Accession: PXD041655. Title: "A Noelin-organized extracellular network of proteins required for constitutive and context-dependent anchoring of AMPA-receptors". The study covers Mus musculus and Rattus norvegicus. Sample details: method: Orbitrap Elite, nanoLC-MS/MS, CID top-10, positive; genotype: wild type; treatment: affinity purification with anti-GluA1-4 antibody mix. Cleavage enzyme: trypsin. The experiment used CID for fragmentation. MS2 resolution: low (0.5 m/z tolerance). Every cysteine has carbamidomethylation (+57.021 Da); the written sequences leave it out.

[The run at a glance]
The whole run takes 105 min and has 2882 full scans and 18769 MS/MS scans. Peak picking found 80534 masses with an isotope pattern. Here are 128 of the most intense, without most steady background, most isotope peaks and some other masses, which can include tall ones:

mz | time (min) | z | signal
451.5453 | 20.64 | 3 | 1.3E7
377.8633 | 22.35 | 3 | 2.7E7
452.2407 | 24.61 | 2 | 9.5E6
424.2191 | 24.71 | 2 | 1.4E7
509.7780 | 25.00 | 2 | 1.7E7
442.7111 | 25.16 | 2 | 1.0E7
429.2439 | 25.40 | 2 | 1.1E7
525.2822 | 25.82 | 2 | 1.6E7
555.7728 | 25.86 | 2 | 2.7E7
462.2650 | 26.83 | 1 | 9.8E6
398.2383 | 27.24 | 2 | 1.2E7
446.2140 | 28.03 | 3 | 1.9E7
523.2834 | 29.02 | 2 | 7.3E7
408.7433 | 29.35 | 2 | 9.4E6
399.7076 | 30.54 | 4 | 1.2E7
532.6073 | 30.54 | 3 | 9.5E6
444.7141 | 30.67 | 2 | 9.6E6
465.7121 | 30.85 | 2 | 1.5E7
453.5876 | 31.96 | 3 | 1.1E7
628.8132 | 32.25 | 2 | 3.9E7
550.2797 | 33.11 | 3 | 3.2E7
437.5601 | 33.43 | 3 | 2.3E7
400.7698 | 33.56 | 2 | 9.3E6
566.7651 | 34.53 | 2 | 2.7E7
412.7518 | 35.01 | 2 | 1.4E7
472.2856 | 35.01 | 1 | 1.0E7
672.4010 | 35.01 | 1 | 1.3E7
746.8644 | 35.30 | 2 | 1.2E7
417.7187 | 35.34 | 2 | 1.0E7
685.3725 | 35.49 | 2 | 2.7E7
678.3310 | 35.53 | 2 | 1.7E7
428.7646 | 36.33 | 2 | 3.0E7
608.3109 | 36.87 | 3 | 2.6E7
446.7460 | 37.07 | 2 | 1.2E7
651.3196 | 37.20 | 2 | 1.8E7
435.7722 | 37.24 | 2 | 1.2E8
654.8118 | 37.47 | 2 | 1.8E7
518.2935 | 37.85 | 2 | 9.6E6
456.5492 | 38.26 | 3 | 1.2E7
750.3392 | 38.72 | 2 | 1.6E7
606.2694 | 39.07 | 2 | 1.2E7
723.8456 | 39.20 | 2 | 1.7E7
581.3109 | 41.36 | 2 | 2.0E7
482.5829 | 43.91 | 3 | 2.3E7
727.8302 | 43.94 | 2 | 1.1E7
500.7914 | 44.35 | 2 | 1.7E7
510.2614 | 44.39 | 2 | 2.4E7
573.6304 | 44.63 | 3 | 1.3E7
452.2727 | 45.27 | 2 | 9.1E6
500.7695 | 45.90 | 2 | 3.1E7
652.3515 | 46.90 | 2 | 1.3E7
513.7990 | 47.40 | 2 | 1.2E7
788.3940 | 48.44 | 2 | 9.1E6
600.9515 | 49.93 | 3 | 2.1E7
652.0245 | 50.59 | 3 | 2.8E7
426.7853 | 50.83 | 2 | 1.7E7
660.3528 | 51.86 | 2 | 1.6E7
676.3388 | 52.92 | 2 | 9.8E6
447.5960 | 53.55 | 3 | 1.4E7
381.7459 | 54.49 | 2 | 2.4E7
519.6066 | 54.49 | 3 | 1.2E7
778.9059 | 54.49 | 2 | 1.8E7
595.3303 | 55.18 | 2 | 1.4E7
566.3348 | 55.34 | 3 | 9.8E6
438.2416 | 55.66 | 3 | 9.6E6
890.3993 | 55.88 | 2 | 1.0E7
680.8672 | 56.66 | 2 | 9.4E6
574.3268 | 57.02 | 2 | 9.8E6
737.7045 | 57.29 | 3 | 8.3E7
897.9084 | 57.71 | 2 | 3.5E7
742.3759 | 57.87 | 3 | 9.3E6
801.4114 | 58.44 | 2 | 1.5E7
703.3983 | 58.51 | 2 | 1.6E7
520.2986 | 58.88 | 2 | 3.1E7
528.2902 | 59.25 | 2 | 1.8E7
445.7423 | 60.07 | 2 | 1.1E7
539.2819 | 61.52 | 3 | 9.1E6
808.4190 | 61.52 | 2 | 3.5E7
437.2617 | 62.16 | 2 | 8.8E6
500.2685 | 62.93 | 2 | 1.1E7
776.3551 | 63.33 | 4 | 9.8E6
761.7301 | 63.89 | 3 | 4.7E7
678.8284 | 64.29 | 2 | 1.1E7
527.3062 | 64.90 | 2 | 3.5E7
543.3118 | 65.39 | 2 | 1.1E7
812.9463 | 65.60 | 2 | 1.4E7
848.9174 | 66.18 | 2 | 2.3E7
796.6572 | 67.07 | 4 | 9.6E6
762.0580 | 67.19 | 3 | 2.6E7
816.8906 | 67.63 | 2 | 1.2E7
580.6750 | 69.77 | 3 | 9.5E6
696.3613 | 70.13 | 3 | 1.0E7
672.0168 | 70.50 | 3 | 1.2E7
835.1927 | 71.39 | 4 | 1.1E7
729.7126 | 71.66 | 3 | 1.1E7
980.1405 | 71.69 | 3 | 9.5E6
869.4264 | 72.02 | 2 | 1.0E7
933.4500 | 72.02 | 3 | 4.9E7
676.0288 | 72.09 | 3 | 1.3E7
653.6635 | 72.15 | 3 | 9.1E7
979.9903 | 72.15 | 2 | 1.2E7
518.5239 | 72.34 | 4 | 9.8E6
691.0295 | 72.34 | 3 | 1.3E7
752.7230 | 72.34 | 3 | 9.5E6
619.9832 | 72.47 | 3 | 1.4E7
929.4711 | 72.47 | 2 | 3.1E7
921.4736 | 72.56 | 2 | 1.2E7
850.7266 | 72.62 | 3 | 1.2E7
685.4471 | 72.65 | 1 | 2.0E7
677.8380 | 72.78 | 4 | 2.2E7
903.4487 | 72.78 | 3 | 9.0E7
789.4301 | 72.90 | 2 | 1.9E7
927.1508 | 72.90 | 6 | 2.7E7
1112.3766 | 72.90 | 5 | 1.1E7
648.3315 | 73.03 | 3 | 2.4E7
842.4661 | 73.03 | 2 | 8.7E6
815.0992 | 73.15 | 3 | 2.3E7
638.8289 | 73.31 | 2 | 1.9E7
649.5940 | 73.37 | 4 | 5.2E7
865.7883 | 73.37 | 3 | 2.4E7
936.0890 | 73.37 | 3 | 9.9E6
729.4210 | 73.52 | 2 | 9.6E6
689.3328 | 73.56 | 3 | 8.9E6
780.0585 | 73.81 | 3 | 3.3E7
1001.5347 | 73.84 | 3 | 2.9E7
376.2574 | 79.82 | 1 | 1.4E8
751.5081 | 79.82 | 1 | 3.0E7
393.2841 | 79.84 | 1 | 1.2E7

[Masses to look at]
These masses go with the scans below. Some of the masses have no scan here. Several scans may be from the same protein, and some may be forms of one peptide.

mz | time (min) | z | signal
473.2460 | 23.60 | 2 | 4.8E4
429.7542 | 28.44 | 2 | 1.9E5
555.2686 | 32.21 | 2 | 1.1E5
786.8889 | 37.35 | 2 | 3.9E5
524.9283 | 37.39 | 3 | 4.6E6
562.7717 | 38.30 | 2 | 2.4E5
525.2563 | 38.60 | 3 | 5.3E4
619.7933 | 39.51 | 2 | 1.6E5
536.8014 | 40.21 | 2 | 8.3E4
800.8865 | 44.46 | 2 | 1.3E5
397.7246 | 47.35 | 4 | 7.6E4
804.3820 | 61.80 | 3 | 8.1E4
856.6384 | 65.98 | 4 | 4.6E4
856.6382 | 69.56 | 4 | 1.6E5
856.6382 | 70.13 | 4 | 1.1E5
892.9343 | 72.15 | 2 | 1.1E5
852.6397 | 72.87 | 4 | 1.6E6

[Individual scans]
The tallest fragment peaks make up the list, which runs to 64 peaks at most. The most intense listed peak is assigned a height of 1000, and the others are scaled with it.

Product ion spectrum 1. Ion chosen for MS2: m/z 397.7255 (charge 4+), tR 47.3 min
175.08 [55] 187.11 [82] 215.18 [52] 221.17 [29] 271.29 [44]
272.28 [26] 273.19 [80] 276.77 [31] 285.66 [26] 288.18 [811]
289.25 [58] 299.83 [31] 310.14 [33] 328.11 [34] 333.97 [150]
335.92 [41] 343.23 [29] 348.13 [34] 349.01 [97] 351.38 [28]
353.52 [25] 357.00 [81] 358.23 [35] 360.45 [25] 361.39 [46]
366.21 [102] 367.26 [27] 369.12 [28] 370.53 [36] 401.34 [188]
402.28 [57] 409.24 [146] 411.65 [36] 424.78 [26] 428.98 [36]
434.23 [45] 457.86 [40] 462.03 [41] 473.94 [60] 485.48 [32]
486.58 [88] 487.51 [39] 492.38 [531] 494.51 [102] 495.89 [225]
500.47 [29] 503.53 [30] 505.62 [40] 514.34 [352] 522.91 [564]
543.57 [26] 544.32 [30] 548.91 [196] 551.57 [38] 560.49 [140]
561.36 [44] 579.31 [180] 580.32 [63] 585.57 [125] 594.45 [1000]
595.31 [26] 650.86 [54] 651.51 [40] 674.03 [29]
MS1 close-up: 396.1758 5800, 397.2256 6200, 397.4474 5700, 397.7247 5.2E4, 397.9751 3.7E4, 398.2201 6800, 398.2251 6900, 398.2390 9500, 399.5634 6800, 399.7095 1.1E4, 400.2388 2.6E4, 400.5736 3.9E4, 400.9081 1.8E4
Assignments: y1 at 175.08, y2 at 288.18, y3 at 401.34, y3+i at 402.28, y11³⁺ at 492.38, y7²⁺ at 495.89, b8²⁺ at 514.34, y8²⁺ at 560.49, b9-H2O²⁺ at 585.57, b9²⁺ at 594.45
Match: LKNIERICCLLR - 99%

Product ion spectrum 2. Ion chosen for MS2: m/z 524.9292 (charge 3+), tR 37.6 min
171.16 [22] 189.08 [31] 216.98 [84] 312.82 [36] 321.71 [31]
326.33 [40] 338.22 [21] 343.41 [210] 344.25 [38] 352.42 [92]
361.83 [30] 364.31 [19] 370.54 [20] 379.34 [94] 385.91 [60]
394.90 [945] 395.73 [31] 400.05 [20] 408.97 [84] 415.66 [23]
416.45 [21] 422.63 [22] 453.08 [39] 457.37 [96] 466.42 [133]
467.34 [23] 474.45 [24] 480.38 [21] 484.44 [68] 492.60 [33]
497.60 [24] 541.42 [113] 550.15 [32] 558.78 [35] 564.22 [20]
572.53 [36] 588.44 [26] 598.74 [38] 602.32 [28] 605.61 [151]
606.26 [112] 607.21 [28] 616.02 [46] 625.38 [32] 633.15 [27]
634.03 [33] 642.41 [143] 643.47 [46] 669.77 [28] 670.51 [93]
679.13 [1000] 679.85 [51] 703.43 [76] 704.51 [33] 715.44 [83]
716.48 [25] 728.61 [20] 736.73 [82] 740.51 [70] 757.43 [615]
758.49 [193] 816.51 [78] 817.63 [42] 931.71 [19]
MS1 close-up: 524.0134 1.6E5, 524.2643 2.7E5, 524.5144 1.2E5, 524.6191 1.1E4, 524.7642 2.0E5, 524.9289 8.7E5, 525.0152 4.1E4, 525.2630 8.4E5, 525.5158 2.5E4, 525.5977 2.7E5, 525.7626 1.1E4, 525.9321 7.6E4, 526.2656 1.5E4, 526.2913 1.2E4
Assignments: y3 or b6-H2O²⁺ at 343.41, b6²⁺ at 352.42, b3 at 364.31, y7²⁺ at 379.34, b7²⁺ at 408.97, y4 at 457.37, b8²⁺ at 466.42, y9²⁺ at 484.44, y10²⁺ at 541.42, b5-H2O at 588.44, y11²⁺ at 605.61, b5 at 606.26, b5+i at 607.21, b11²⁺ at 616.02, y6-NH3 at 625.38, y6 at 642.41, y6+i at 643.47, y12²⁺ at 679.13, b6 at 703.43, b6+i at 704.51, y13²⁺ at 736.73, y7 at 757.43, y7+i at 758.49, b7 at 816.51, b7+i at 817.63
Match: TDFKNPIDQGNPAR - 99%

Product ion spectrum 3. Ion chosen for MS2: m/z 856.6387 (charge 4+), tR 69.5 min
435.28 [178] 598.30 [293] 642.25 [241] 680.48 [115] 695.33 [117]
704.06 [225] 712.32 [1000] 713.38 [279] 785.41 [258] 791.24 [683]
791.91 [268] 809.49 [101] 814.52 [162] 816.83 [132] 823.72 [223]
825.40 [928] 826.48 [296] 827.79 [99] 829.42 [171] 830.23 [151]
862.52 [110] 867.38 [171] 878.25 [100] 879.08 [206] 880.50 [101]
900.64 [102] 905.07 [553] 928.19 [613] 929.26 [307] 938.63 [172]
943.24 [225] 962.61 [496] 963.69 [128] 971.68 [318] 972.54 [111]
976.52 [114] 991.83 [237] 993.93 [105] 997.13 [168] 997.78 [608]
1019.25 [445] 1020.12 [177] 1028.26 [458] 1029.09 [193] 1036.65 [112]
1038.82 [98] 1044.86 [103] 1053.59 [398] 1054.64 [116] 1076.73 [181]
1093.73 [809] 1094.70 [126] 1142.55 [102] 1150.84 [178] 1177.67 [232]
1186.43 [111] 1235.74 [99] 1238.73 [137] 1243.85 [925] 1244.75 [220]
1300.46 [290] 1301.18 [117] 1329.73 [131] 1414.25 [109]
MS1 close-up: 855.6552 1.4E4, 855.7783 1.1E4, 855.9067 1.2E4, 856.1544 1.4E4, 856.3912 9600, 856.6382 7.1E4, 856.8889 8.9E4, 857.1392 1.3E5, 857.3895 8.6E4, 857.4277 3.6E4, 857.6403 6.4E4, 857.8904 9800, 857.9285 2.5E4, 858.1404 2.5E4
Assignments: y3 at 435.28, y4 at 598.30, b12²⁺ at 704.06, y5 at 712.32, y5+i at 713.38, b21³⁺ at 791.24, y6 at 825.40, y6+i at 826.48, b23³⁺ at 867.38, b15²⁺ at 878.25, b24³⁺ at 905.07, y16²⁺ or b16²⁺ at 928.19, y7 at 938.63, b17-H2O²⁺ at 962.61, b17²⁺ at 971.68, b18-H2O²⁺ at 1019.25, b18²⁺ at 1028.26, y27³⁺ at 1038.82, y8 at 1053.59, y8+i at 1054.64, b19²⁺ at 1093.73, b10-H2O at 1142.55, b20²⁺ at 1150.84, b21²⁺ at 1186.43, y10 at 1238.73, b22²⁺ at 1243.85, b23²⁺ at 1300.46
Match: YFHRPADGSEVM(+15.99)YDAVSIMNADILNYCQK - 98%

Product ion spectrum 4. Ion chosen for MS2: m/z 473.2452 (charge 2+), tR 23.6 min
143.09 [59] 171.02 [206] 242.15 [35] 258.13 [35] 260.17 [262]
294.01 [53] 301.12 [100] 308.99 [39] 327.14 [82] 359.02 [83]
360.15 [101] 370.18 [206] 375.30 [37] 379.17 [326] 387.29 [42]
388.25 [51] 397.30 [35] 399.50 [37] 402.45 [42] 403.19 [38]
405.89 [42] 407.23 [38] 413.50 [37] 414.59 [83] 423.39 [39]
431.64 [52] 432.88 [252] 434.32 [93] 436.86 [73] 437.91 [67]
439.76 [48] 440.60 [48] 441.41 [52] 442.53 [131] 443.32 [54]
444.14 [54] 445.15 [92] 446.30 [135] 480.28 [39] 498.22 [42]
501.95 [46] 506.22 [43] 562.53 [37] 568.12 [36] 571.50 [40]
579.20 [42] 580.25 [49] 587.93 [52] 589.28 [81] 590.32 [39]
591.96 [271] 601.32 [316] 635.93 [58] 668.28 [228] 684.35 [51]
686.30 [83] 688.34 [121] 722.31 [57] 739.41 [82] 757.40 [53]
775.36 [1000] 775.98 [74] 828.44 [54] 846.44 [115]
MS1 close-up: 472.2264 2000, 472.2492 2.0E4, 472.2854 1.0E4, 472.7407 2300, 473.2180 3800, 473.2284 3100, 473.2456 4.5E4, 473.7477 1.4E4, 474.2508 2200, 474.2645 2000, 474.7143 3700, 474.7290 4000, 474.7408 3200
Assignments: a2 at 143.09, b2 at 171.02, y2-H2O at 242.15, b3 at 258.13, y2 at 260.17, y5²⁺ at 301.12, b4-H2O at 327.14, y3 at 375.30, y7-H2O²⁺ at 379.17, y5 at 601.32, b7-H2O at 668.28, b7 at 686.30, y6 at 688.34, y7-H2O at 757.40, y7 at 775.36, y8-H2O at 828.44, y8 at 846.44
Match: VASSPEDLK - 90%

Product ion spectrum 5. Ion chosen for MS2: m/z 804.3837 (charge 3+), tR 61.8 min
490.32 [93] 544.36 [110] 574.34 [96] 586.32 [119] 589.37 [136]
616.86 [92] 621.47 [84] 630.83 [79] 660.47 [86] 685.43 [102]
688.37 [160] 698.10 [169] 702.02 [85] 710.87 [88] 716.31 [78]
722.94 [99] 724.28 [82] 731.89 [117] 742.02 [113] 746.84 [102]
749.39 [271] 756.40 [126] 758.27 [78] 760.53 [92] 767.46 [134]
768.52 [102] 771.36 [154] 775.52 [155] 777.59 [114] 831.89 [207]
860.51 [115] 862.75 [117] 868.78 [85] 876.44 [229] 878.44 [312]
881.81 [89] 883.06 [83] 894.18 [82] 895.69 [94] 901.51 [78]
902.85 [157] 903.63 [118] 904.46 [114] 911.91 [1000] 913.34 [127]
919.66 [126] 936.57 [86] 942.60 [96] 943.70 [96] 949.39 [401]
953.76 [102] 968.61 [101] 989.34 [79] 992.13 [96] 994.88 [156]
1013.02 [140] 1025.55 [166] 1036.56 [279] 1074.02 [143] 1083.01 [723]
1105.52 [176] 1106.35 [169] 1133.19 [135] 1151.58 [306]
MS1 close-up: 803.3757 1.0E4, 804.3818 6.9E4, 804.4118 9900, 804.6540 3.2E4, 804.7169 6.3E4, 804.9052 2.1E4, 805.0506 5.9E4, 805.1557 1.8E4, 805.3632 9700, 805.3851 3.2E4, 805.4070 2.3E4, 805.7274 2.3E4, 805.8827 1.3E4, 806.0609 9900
Assignments: b10²⁺ at 574.34, y4 at 586.32, b5 at 589.37, b11²⁺ at 630.83, b12²⁺ at 688.37, b13²⁺ at 731.89, y5 at 749.39, b14-H2O²⁺ at 758.27, b14²⁺ at 767.46, b15²⁺ at 831.89, y14²⁺ at 876.44, y6 at 878.44, y15²⁺ at 911.91, y7 at 949.39, y16²⁺ at 968.61, b17²⁺ at 994.88, y17²⁺ at 1025.55, y8 at 1036.56, y18²⁺ at 1083.01, y9 at 1151.58
Match: FVDNIASREDLDSAEYYLYK - 99%

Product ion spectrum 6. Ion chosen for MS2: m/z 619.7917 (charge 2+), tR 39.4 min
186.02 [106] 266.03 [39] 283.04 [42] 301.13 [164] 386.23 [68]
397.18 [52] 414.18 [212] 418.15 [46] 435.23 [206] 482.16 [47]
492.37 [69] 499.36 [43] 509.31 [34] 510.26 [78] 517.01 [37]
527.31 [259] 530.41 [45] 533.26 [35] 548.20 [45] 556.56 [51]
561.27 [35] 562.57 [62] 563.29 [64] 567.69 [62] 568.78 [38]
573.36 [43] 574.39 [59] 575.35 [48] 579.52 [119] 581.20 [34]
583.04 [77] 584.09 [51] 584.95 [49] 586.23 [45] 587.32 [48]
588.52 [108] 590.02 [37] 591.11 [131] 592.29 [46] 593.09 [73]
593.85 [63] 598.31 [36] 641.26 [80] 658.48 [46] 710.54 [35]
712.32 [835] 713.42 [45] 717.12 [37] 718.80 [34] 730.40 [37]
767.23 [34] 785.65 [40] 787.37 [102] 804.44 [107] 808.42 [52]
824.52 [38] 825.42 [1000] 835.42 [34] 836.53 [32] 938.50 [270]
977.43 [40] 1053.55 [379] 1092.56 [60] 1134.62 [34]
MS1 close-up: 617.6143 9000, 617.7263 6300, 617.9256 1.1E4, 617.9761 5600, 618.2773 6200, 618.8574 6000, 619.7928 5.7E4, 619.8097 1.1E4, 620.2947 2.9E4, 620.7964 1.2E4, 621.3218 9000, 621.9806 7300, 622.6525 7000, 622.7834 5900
Compared with scan 3, this peptide measures about 2184.96 Da lighter. The peaks in common include that scan's y3, y4, y5, y6, y7 and y8.
Assignments: b2 at 186.02, b3-H2O at 283.04, b3 at 301.13, a4 at 386.23, b4-NH3 at 397.18, b4 at 414.18, y3-NH3 at 418.15, y3 at 435.23, b5-H2O at 509.31, b5-NH3 at 510.26, b5 at 527.31, y4-NH3 at 581.20, y4 at 598.31, b6 at 641.26, y5 at 712.32, y5+i at 713.42, b7-NH3 at 787.37, b7 at 804.44, y6-NH3 at 808.42, y6 at 825.42, y7 at 938.50, y8 at 1053.55, b9 at 1092.56
Match: NADILNYCQK - 99%

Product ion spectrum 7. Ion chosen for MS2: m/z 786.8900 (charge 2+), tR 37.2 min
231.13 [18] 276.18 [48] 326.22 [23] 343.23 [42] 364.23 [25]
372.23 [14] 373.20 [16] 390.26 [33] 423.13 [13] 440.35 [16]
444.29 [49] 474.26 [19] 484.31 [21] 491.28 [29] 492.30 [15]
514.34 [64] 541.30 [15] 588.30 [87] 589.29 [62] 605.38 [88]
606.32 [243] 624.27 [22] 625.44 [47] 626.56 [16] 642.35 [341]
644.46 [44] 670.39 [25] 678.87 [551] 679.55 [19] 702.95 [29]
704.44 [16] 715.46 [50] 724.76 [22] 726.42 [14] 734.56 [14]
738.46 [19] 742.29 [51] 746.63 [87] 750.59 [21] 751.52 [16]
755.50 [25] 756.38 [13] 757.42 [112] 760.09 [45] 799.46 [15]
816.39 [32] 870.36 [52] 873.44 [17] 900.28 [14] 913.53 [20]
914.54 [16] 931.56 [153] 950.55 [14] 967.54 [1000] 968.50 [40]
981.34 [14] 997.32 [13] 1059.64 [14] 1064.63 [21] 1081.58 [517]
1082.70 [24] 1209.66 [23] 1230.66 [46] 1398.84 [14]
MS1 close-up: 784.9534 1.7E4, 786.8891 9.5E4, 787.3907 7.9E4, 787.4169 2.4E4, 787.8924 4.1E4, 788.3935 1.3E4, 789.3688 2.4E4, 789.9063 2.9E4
Same neutral mass as scan 2, at another charge and at about the same time. Shared peaks include that scan's b3, b5, b7, y6, y7, y9²⁺, y11²⁺ and y12²⁺.
Assignments: y3-NH3 at 326.22, y3 at 343.23, b3 at 364.23, y9²⁺ at 484.31, y5 at 514.34, b5-H2O at 588.30, y11²⁺ at 605.38, b5 at 606.32, y6-H2O at 624.27, y6-NH3 at 625.44, y6-NH3+i at 626.56, y6 at 642.35, y12²⁺ at 678.87, y7 at 757.42, b7 at 816.39, y8 at 870.36, b8-H2O at 913.53, b8 at 931.56, y9 at 967.54, y9+i at 968.50, y10-NH3 at 1064.63, y10 at 1081.58, y10+i at 1082.70, y11 at 1209.66, b11 at 1230.66
Match: TDFKNPIDQGNPAR - 99%

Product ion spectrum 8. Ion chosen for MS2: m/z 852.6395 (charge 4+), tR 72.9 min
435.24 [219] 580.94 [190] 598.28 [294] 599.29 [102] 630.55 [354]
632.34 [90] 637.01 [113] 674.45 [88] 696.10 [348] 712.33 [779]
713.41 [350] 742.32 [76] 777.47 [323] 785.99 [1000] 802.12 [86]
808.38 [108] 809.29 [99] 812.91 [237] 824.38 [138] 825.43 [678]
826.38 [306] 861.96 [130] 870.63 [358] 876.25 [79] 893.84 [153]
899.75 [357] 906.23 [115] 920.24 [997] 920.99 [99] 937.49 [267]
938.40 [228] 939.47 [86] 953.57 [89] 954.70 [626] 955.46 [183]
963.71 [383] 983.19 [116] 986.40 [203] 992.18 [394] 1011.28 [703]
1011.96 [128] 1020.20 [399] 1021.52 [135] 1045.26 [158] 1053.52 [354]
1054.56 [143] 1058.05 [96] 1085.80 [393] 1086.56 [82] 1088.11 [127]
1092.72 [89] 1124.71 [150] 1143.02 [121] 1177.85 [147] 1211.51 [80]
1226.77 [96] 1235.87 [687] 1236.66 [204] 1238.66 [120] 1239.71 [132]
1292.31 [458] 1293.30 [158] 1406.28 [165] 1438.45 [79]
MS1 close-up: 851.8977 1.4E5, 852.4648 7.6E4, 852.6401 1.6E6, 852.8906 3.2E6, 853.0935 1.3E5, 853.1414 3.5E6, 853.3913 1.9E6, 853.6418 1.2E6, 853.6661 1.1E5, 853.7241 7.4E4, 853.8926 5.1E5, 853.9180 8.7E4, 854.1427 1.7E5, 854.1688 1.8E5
Compared with scan 3, the neutral mass is about 16.00 Da lighter. The peaks in common include that scan's y3, y4, y5, y6, y8 and y10. Shifted by that mass, divided by the ion's charge: scan 3's b12²⁺ to 696.10, b17²⁺ to 963.71, b18²⁺ to 1020.20, b19²⁺ to 1085.80, b22²⁺ to 1235.87.
Assignments: y3 at 435.24, b10²⁺ or b15³⁺ at 580.94, y4 at 598.28, y4+i at 599.29, b11²⁺ at 630.55, b12²⁺ at 696.10, y5 at 712.33, y5+i at 713.41, y12²⁺ at 742.32, b13²⁺ at 777.47, y6-NH3 at 808.38, b22³⁺ at 824.38, y6 at 825.43, y6+i at 826.38, y15²⁺ or b15²⁺ at 870.63, b24³⁺ at 899.75, b16²⁺ at 920.24, b17²⁺ at 963.71, b26³⁺ at 992.18, b18²⁺ at 1020.20, y8 at 1053.52, y8+i at 1054.56, b19²⁺ at 1085.80, b28³⁺ at 1088.11, y19²⁺ at 1124.71, b22-H2O²⁺ at 1226.77, b22²⁺ at 1235.87, y10 at 1238.66, b23²⁺ at 1292.31
Match: YFHRPADGSEVMYDAVSIMNADILNYCQK - 98%

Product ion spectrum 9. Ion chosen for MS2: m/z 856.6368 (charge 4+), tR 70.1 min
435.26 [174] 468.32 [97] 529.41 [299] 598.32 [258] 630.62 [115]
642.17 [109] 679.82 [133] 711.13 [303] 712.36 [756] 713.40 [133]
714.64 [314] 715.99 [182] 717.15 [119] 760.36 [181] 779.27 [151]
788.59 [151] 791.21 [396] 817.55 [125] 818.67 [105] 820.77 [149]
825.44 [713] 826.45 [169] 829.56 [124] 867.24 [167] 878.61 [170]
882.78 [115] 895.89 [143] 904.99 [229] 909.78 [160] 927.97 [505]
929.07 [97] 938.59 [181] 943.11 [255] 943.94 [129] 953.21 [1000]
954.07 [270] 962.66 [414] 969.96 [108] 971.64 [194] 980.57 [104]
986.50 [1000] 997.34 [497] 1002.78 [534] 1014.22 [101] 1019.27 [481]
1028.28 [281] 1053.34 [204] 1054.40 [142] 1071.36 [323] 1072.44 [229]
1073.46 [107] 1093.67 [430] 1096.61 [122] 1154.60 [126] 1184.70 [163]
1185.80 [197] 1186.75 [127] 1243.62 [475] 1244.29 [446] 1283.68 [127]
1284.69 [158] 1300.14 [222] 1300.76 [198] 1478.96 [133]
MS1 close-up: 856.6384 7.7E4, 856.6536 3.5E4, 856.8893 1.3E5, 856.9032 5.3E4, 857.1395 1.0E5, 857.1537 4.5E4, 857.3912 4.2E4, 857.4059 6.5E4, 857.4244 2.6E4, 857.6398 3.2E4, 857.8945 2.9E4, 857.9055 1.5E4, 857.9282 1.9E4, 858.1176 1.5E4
Same precursor as scan 3. The peaks in common include that scan's b23³⁺, b24³⁺, y3, y4, y5, y6, y7 and y8.
Assignments: y3 at 435.26, y4 at 598.32, b11²⁺ at 630.62, y5 at 712.36, y5+i at 713.40, b21³⁺ at 791.21, y6 at 825.44, y6+i at 826.45, b22³⁺ at 829.56, b23³⁺ at 867.24, b15²⁺ at 878.61, b24³⁺ at 904.99, y16²⁺ or b16²⁺ at 927.97, y7 at 938.59, b25³⁺ at 943.11, b17-H2O²⁺ at 962.66, b17²⁺ at 971.64, b26³⁺ at 997.34, b18-H2O²⁺ at 1019.27, b18²⁺ at 1028.28, y8 at 1053.34, y8+i at 1054.40, b19²⁺ at 1093.67, b22²⁺ at 1243.62, b23²⁺ at 1300.14
Match: YFHRPADGSEVM(+15.99)YDAVSIMNADILNYCQK - 85%; alternatively none of these - 15%

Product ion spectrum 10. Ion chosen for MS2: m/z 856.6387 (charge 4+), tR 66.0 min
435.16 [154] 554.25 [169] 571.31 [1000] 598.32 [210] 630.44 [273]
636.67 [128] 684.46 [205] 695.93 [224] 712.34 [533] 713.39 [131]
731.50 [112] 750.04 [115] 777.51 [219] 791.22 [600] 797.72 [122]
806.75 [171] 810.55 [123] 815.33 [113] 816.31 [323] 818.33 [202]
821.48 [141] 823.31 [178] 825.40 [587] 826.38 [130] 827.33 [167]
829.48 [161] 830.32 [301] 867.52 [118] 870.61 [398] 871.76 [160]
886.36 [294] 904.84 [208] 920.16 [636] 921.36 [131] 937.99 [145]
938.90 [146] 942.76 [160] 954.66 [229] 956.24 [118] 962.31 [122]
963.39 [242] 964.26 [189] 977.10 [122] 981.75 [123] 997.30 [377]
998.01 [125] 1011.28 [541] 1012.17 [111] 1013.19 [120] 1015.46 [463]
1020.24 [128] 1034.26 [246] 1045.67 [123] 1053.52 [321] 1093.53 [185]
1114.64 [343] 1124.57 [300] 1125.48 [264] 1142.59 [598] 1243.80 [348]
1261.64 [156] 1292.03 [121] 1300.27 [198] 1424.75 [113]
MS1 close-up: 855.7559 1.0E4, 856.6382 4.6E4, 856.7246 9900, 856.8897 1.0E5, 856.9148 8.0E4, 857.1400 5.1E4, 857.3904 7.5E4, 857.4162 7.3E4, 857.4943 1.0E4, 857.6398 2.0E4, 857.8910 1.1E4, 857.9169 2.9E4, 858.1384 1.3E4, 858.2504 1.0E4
Same precursor as scan 3, but 3 min earlier. A modification may sit on another residue here, which would move the fragments between the two sites. The peaks in common include that scan's b21³⁺, b22²⁺, b23²⁺, y3, y4, y5, y6 and y8.
Assignments: y3 at 435.16, y4 at 598.32, b11²⁺ at 630.44, b12²⁺ at 695.93, y5 at 712.34, y5+i at 713.39, y12²⁺ at 750.04, b13²⁺ at 777.51, b21³⁺ at 791.22, y6 at 825.40, y6+i at 826.38, b15²⁺ at 870.61, b16²⁺ at 920.16, b17-H2O²⁺ at 954.66, b17²⁺ at 963.39, b26³⁺ at 997.30, b18²⁺ at 1020.24, y8 at 1053.52, b19²⁺ at 1093.53, y9 at 1124.57, y9+i at 1125.48, b22²⁺ at 1243.80, b23²⁺ at 1300.27
Match: YFHRPADGSEVMYDAVSIM(+15.99)NADILNYCQK - 99%

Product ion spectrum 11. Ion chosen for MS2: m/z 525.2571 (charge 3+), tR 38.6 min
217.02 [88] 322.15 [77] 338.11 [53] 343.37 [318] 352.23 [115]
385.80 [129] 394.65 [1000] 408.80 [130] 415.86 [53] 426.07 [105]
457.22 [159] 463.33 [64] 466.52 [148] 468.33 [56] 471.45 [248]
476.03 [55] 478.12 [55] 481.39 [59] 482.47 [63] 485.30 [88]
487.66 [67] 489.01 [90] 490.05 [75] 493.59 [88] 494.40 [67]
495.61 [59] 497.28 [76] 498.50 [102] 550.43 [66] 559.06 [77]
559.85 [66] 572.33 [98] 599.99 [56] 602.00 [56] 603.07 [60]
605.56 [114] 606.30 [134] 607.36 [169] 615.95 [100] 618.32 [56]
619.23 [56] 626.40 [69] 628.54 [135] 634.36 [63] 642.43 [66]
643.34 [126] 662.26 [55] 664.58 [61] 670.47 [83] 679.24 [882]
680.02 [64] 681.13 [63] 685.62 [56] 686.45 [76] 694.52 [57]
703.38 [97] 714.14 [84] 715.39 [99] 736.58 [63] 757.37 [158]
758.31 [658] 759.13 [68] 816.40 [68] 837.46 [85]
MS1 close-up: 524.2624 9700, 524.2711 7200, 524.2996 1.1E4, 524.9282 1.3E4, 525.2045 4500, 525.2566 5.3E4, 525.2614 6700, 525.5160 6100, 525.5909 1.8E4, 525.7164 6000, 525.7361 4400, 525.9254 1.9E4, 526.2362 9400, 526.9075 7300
Against scan 2, the neutral mass is about 0.98 Da heavier. Recurring here: that scan's b5, b6, b6²⁺, b7, b7²⁺, b8²⁺, y4 and y12²⁺.
Assignments: b2 at 217.02, y3 at 343.37, b6²⁺ at 352.23, b7²⁺ at 408.80, y4 at 457.22, b8²⁺ at 466.52, y5-NH3 at 497.28, b5 at 606.30, b11-H2O²⁺ at 607.36, y6 at 643.34, y12-H2O²⁺ at 670.47, y12²⁺ at 679.24, b6 at 703.38, y7 at 758.31, y7+i at 759.13, b7 at 816.40
Match: TDFKNPIDQ(+0.98)GNPAR - 70%; alternatively TDFKNPIDQGN(+0.98)PAR - 20%
Positional isomers that this scan does not fully resolve.

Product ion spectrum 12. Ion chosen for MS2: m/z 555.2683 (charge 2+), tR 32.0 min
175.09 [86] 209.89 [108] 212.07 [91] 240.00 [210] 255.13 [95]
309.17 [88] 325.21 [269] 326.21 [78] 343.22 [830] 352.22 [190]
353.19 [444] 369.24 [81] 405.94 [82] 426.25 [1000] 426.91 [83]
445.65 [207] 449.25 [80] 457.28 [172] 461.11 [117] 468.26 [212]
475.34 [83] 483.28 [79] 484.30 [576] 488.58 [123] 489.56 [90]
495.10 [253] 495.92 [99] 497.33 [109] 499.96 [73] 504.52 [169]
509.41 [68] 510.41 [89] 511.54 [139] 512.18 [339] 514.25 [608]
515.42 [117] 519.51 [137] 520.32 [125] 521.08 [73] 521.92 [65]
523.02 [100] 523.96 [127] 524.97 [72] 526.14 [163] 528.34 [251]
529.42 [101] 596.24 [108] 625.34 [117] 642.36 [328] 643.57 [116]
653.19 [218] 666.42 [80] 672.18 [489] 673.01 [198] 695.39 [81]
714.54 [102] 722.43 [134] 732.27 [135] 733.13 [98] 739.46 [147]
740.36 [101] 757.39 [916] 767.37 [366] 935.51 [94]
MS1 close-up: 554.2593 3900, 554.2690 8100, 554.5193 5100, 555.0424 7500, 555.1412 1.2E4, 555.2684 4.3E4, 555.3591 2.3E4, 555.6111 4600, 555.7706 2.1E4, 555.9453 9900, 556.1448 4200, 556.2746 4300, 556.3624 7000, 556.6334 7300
Compared with scan 7, this peptide measures about 463.24 Da lighter. Shared peaks include scan 7's y3, y5, y6, y7 and y9²⁺. Moved by the same mass: that scan's b7 to 353.19 (b3 here), b8 to 468.26 (b4 here), b11 to 767.37 (b7 here).
Assignments: y1 at 175.09, a2 at 212.07, b2 at 240.00, a3 or y3-H2O at 325.21, y3 at 343.22, b3 at 353.19, y4 at 457.28, b4 at 468.26, y9²⁺ at 484.30, y5 at 514.25, y5+i at 515.42, b5 at 596.24, y6-NH3 or a6 at 625.34, y6 at 642.36, y7 at 757.39, b7 at 767.37, b9 at 935.51
Match: (+27.99)-NPIDQGNPAR - 90%

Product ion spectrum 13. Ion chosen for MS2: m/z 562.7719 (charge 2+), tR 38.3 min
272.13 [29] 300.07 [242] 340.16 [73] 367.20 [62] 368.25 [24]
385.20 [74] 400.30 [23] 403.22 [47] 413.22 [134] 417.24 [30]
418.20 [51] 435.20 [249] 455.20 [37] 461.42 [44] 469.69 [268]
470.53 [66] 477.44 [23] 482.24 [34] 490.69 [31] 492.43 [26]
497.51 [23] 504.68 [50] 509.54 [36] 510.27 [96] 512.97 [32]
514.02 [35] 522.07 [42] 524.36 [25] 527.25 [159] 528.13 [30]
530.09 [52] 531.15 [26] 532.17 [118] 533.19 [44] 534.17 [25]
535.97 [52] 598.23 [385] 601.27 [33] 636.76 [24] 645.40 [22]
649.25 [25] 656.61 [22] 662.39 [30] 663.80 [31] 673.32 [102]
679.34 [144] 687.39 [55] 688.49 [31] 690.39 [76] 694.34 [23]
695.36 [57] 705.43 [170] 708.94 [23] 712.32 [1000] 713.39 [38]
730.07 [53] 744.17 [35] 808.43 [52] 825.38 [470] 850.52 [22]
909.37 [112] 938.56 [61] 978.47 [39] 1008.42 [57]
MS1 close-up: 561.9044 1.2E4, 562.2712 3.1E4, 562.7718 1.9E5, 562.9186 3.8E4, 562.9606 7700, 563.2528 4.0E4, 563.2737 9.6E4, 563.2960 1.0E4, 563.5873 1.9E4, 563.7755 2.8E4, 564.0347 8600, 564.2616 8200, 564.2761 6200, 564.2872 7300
Against scan 6, this peptide measures about 114.04 Da lighter. Shared peaks include scan 6's y3, y4, y5, y6 and y7. Moved by the same mass: scan 6's b4 to 300.07 (b3 here), b5 to 413.22 (b4 here), b6 to 527.25 (b5 here), b7 to 690.39 (b6 here), b9 to 978.47 (b8 here).
Assignments: a3 at 272.13, b3 at 300.07, a4 at 385.20, b4 at 413.22, y3-NH3 at 418.20, y3 at 435.20, y7²⁺ at 469.69, b5-NH3 at 510.27, b5 at 527.25, b5+i at 528.13, y4 at 598.23, b6-NH3 at 673.32, b6 at 690.39, y5-NH3 at 695.36, y5 at 712.32, y5+i at 713.39, y6-NH3 at 808.43, y6 at 825.38, b7 at 850.52, y7 at 938.56, b8 at 978.47
Match: ADILNYCQK - 99%

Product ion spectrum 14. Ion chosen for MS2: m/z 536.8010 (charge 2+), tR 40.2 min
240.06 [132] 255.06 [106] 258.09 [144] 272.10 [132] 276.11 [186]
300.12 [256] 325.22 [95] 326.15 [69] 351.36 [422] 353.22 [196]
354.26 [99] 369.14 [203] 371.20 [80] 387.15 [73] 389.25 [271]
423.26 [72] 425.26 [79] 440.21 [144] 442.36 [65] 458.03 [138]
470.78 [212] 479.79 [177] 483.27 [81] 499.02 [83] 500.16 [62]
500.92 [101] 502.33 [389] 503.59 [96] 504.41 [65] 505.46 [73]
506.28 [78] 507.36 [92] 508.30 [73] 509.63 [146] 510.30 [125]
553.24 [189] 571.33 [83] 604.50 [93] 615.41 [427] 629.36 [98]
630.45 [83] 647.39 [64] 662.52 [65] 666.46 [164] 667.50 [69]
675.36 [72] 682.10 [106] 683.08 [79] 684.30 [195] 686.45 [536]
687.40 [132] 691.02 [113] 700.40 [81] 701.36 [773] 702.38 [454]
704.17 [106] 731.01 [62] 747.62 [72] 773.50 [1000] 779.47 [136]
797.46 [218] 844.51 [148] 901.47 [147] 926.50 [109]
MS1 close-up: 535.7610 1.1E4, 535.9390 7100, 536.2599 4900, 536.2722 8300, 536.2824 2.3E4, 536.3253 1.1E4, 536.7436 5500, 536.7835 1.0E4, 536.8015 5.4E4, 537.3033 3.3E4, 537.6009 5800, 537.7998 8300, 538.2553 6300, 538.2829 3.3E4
Assignments: y2-H2O at 258.09, a5 at 272.10, y2 at 276.11, b5 at 300.12, b6-H2O at 369.14, y3-H2O at 371.20, b6 at 387.15, y3 at 389.25, b7-H2O at 440.21, y9-H2O²⁺ at 442.36, y10²⁺ at 479.79, y4 at 502.33, b8-H2O at 553.24, b8 at 571.33, y5 at 615.41, b9 at 684.30, y6 at 686.45, y6+i at 687.40, y7 at 773.50, b10-H2O at 779.47, b10 at 797.46, y8 at 844.51, y9 at 901.47, b11 at 926.50
Match: GGGGASALLIEK - 99%

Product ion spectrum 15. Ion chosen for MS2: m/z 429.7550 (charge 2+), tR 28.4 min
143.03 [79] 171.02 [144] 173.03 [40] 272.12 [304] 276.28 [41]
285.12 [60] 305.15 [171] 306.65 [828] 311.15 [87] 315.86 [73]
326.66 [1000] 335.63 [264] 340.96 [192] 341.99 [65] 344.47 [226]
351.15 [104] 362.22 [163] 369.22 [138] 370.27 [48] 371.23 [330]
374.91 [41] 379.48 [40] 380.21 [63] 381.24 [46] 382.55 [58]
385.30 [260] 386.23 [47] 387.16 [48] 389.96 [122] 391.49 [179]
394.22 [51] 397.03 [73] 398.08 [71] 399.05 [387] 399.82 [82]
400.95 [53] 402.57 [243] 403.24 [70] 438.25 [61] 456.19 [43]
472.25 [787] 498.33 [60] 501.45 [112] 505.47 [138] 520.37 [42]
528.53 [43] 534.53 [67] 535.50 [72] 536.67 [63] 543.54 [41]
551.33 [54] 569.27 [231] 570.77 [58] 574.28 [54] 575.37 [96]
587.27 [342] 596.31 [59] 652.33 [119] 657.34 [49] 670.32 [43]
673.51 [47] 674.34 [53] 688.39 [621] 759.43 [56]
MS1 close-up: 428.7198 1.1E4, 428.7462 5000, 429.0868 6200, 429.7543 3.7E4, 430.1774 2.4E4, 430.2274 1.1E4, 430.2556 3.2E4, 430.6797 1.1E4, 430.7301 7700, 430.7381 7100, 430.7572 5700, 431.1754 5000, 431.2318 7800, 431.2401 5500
Assignments: a2 at 143.03, b2 at 171.02, b3 at 272.12, y7²⁺ at 380.21, b4 or y3-H2O at 385.30, y3 at 403.24, b5-H2O at 438.25, b5 at 456.19, y5 at 587.27, y6-H2O at 670.32, y6 at 688.39, y7 at 759.43
Match: (+27.99)-AATIAKQK - 50%; alternatively VSTVSLPR - 10%; alternatively none of these - 40%
More than one peptide fits the precursor and some of the fragments.

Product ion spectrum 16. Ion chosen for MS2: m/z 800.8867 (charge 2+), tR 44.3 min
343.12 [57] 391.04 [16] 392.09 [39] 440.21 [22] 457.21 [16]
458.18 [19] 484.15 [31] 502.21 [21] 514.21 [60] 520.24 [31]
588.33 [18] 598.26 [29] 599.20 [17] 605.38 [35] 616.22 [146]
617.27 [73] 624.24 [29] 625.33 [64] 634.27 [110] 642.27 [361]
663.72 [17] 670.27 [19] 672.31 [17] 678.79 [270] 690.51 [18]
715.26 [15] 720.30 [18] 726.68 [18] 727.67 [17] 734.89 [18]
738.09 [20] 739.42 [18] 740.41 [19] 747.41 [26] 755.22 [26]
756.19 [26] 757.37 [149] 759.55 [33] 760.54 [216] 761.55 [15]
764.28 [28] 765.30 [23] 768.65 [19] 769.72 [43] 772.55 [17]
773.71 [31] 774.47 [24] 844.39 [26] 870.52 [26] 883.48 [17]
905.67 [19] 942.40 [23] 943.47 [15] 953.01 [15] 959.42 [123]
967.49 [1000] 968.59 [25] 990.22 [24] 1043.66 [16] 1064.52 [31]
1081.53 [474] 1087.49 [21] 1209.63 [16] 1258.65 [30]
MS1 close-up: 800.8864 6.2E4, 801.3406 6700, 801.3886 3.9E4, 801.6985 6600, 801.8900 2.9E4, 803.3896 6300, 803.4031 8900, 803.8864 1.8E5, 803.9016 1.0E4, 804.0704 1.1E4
Relative to scan 2, the neutral mass is about 27.99 Da heavier. Recurring here: scan 2's y4, y6, y7, y9²⁺ and y11²⁺. Shifted by that mass: scan 2's b3 to 392.09, b5 to 634.27, b7 to 844.39.
Assignments: y3 at 343.12, b3 at 392.09, y4-NH3 at 440.21, y4 at 457.21, y9²⁺ at 484.15, b4-H2O at 502.21, y5 at 514.21, b4 at 520.24, y11²⁺ at 605.38, b5-H2O at 616.22, y6-H2O at 624.24, y6-NH3 at 625.33, b5 at 634.27, y6 at 642.27, y12²⁺ or b12²⁺ at 678.79, y7 at 757.37, b7 at 844.39, y8 at 870.52, b8-NH3 at 942.40, b8-NH3+i at 943.47, b8 at 959.42, y9 at 967.49, y9+i at 968.59, y10-NH3 at 1064.52, y10 at 1081.53, b9 at 1087.49, b11 at 1258.65
Match: (+27.99)-TDFKNPIDQGNPAR - 75%; alternatively T(+27.99)DFKNPIDQGNPAR - 10%
Positional isomers that this scan does not fully resolve.

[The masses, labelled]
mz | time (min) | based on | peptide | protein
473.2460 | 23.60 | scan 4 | VASSPEDLK | Mrps27
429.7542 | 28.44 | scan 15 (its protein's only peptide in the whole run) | (+27.99)-AATIAKQK (uncertain) | Jph3, if the peptide is right (rests on one peptide)
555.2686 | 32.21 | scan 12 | (+27.99)-NPIDQGNPAR | Cnih2
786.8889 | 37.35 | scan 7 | TDFKNPIDQGNPAR | Cnih2
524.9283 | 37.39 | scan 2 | TDFKNPIDQGNPAR | Cnih2
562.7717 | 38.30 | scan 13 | ADILNYCQK | Cnih2
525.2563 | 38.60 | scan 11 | TDFKNPIDQ(+0.98)GNPAR (site uncertain) | Cnih2
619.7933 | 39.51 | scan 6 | NADILNYCQK | Cnih2
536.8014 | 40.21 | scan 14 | GGGGASALLIEK | Acat1
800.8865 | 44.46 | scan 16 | (+27.99)-TDFKNPIDQGNPAR (site uncertain) | Cnih2
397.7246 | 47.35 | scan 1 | LKNIERICCLLR | Cnih2
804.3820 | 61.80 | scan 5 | FVDNIASREDLDSAEYYLYK | Mrps27
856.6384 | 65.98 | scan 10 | YFHRPADGSEVMYDAVSIM(+15.99)NADILNYCQK | Cnih2
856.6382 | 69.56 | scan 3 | YFHRPADGSEVM(+15.99)YDAVSIMNADILNYCQK | Cnih2
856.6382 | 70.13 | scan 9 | YFHRPADGSEVM(+15.99)YDAVSIMNADILNYCQK | Cnih2
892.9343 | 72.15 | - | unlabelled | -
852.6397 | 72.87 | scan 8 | YFHRPADGSEVMYDAVSIMNADILNYCQK | Cnih2

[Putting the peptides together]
- Scans 1, 2, 3, 6, 7, 8, 9, 10, 11, 12, 13 and 16: 6 peptides of Protein cornichon homolog 2 (Cnih2, O35089). These scans cover residues 36-49, 54-65 and 105-133 of its 160 residues.
- Scans 4 and 5: 2 peptides of Small ribosomal subunit protein mS27 (Mrps27, Q8BK72). These scans cover residues 75-94 and 266-274 of its 415 residues.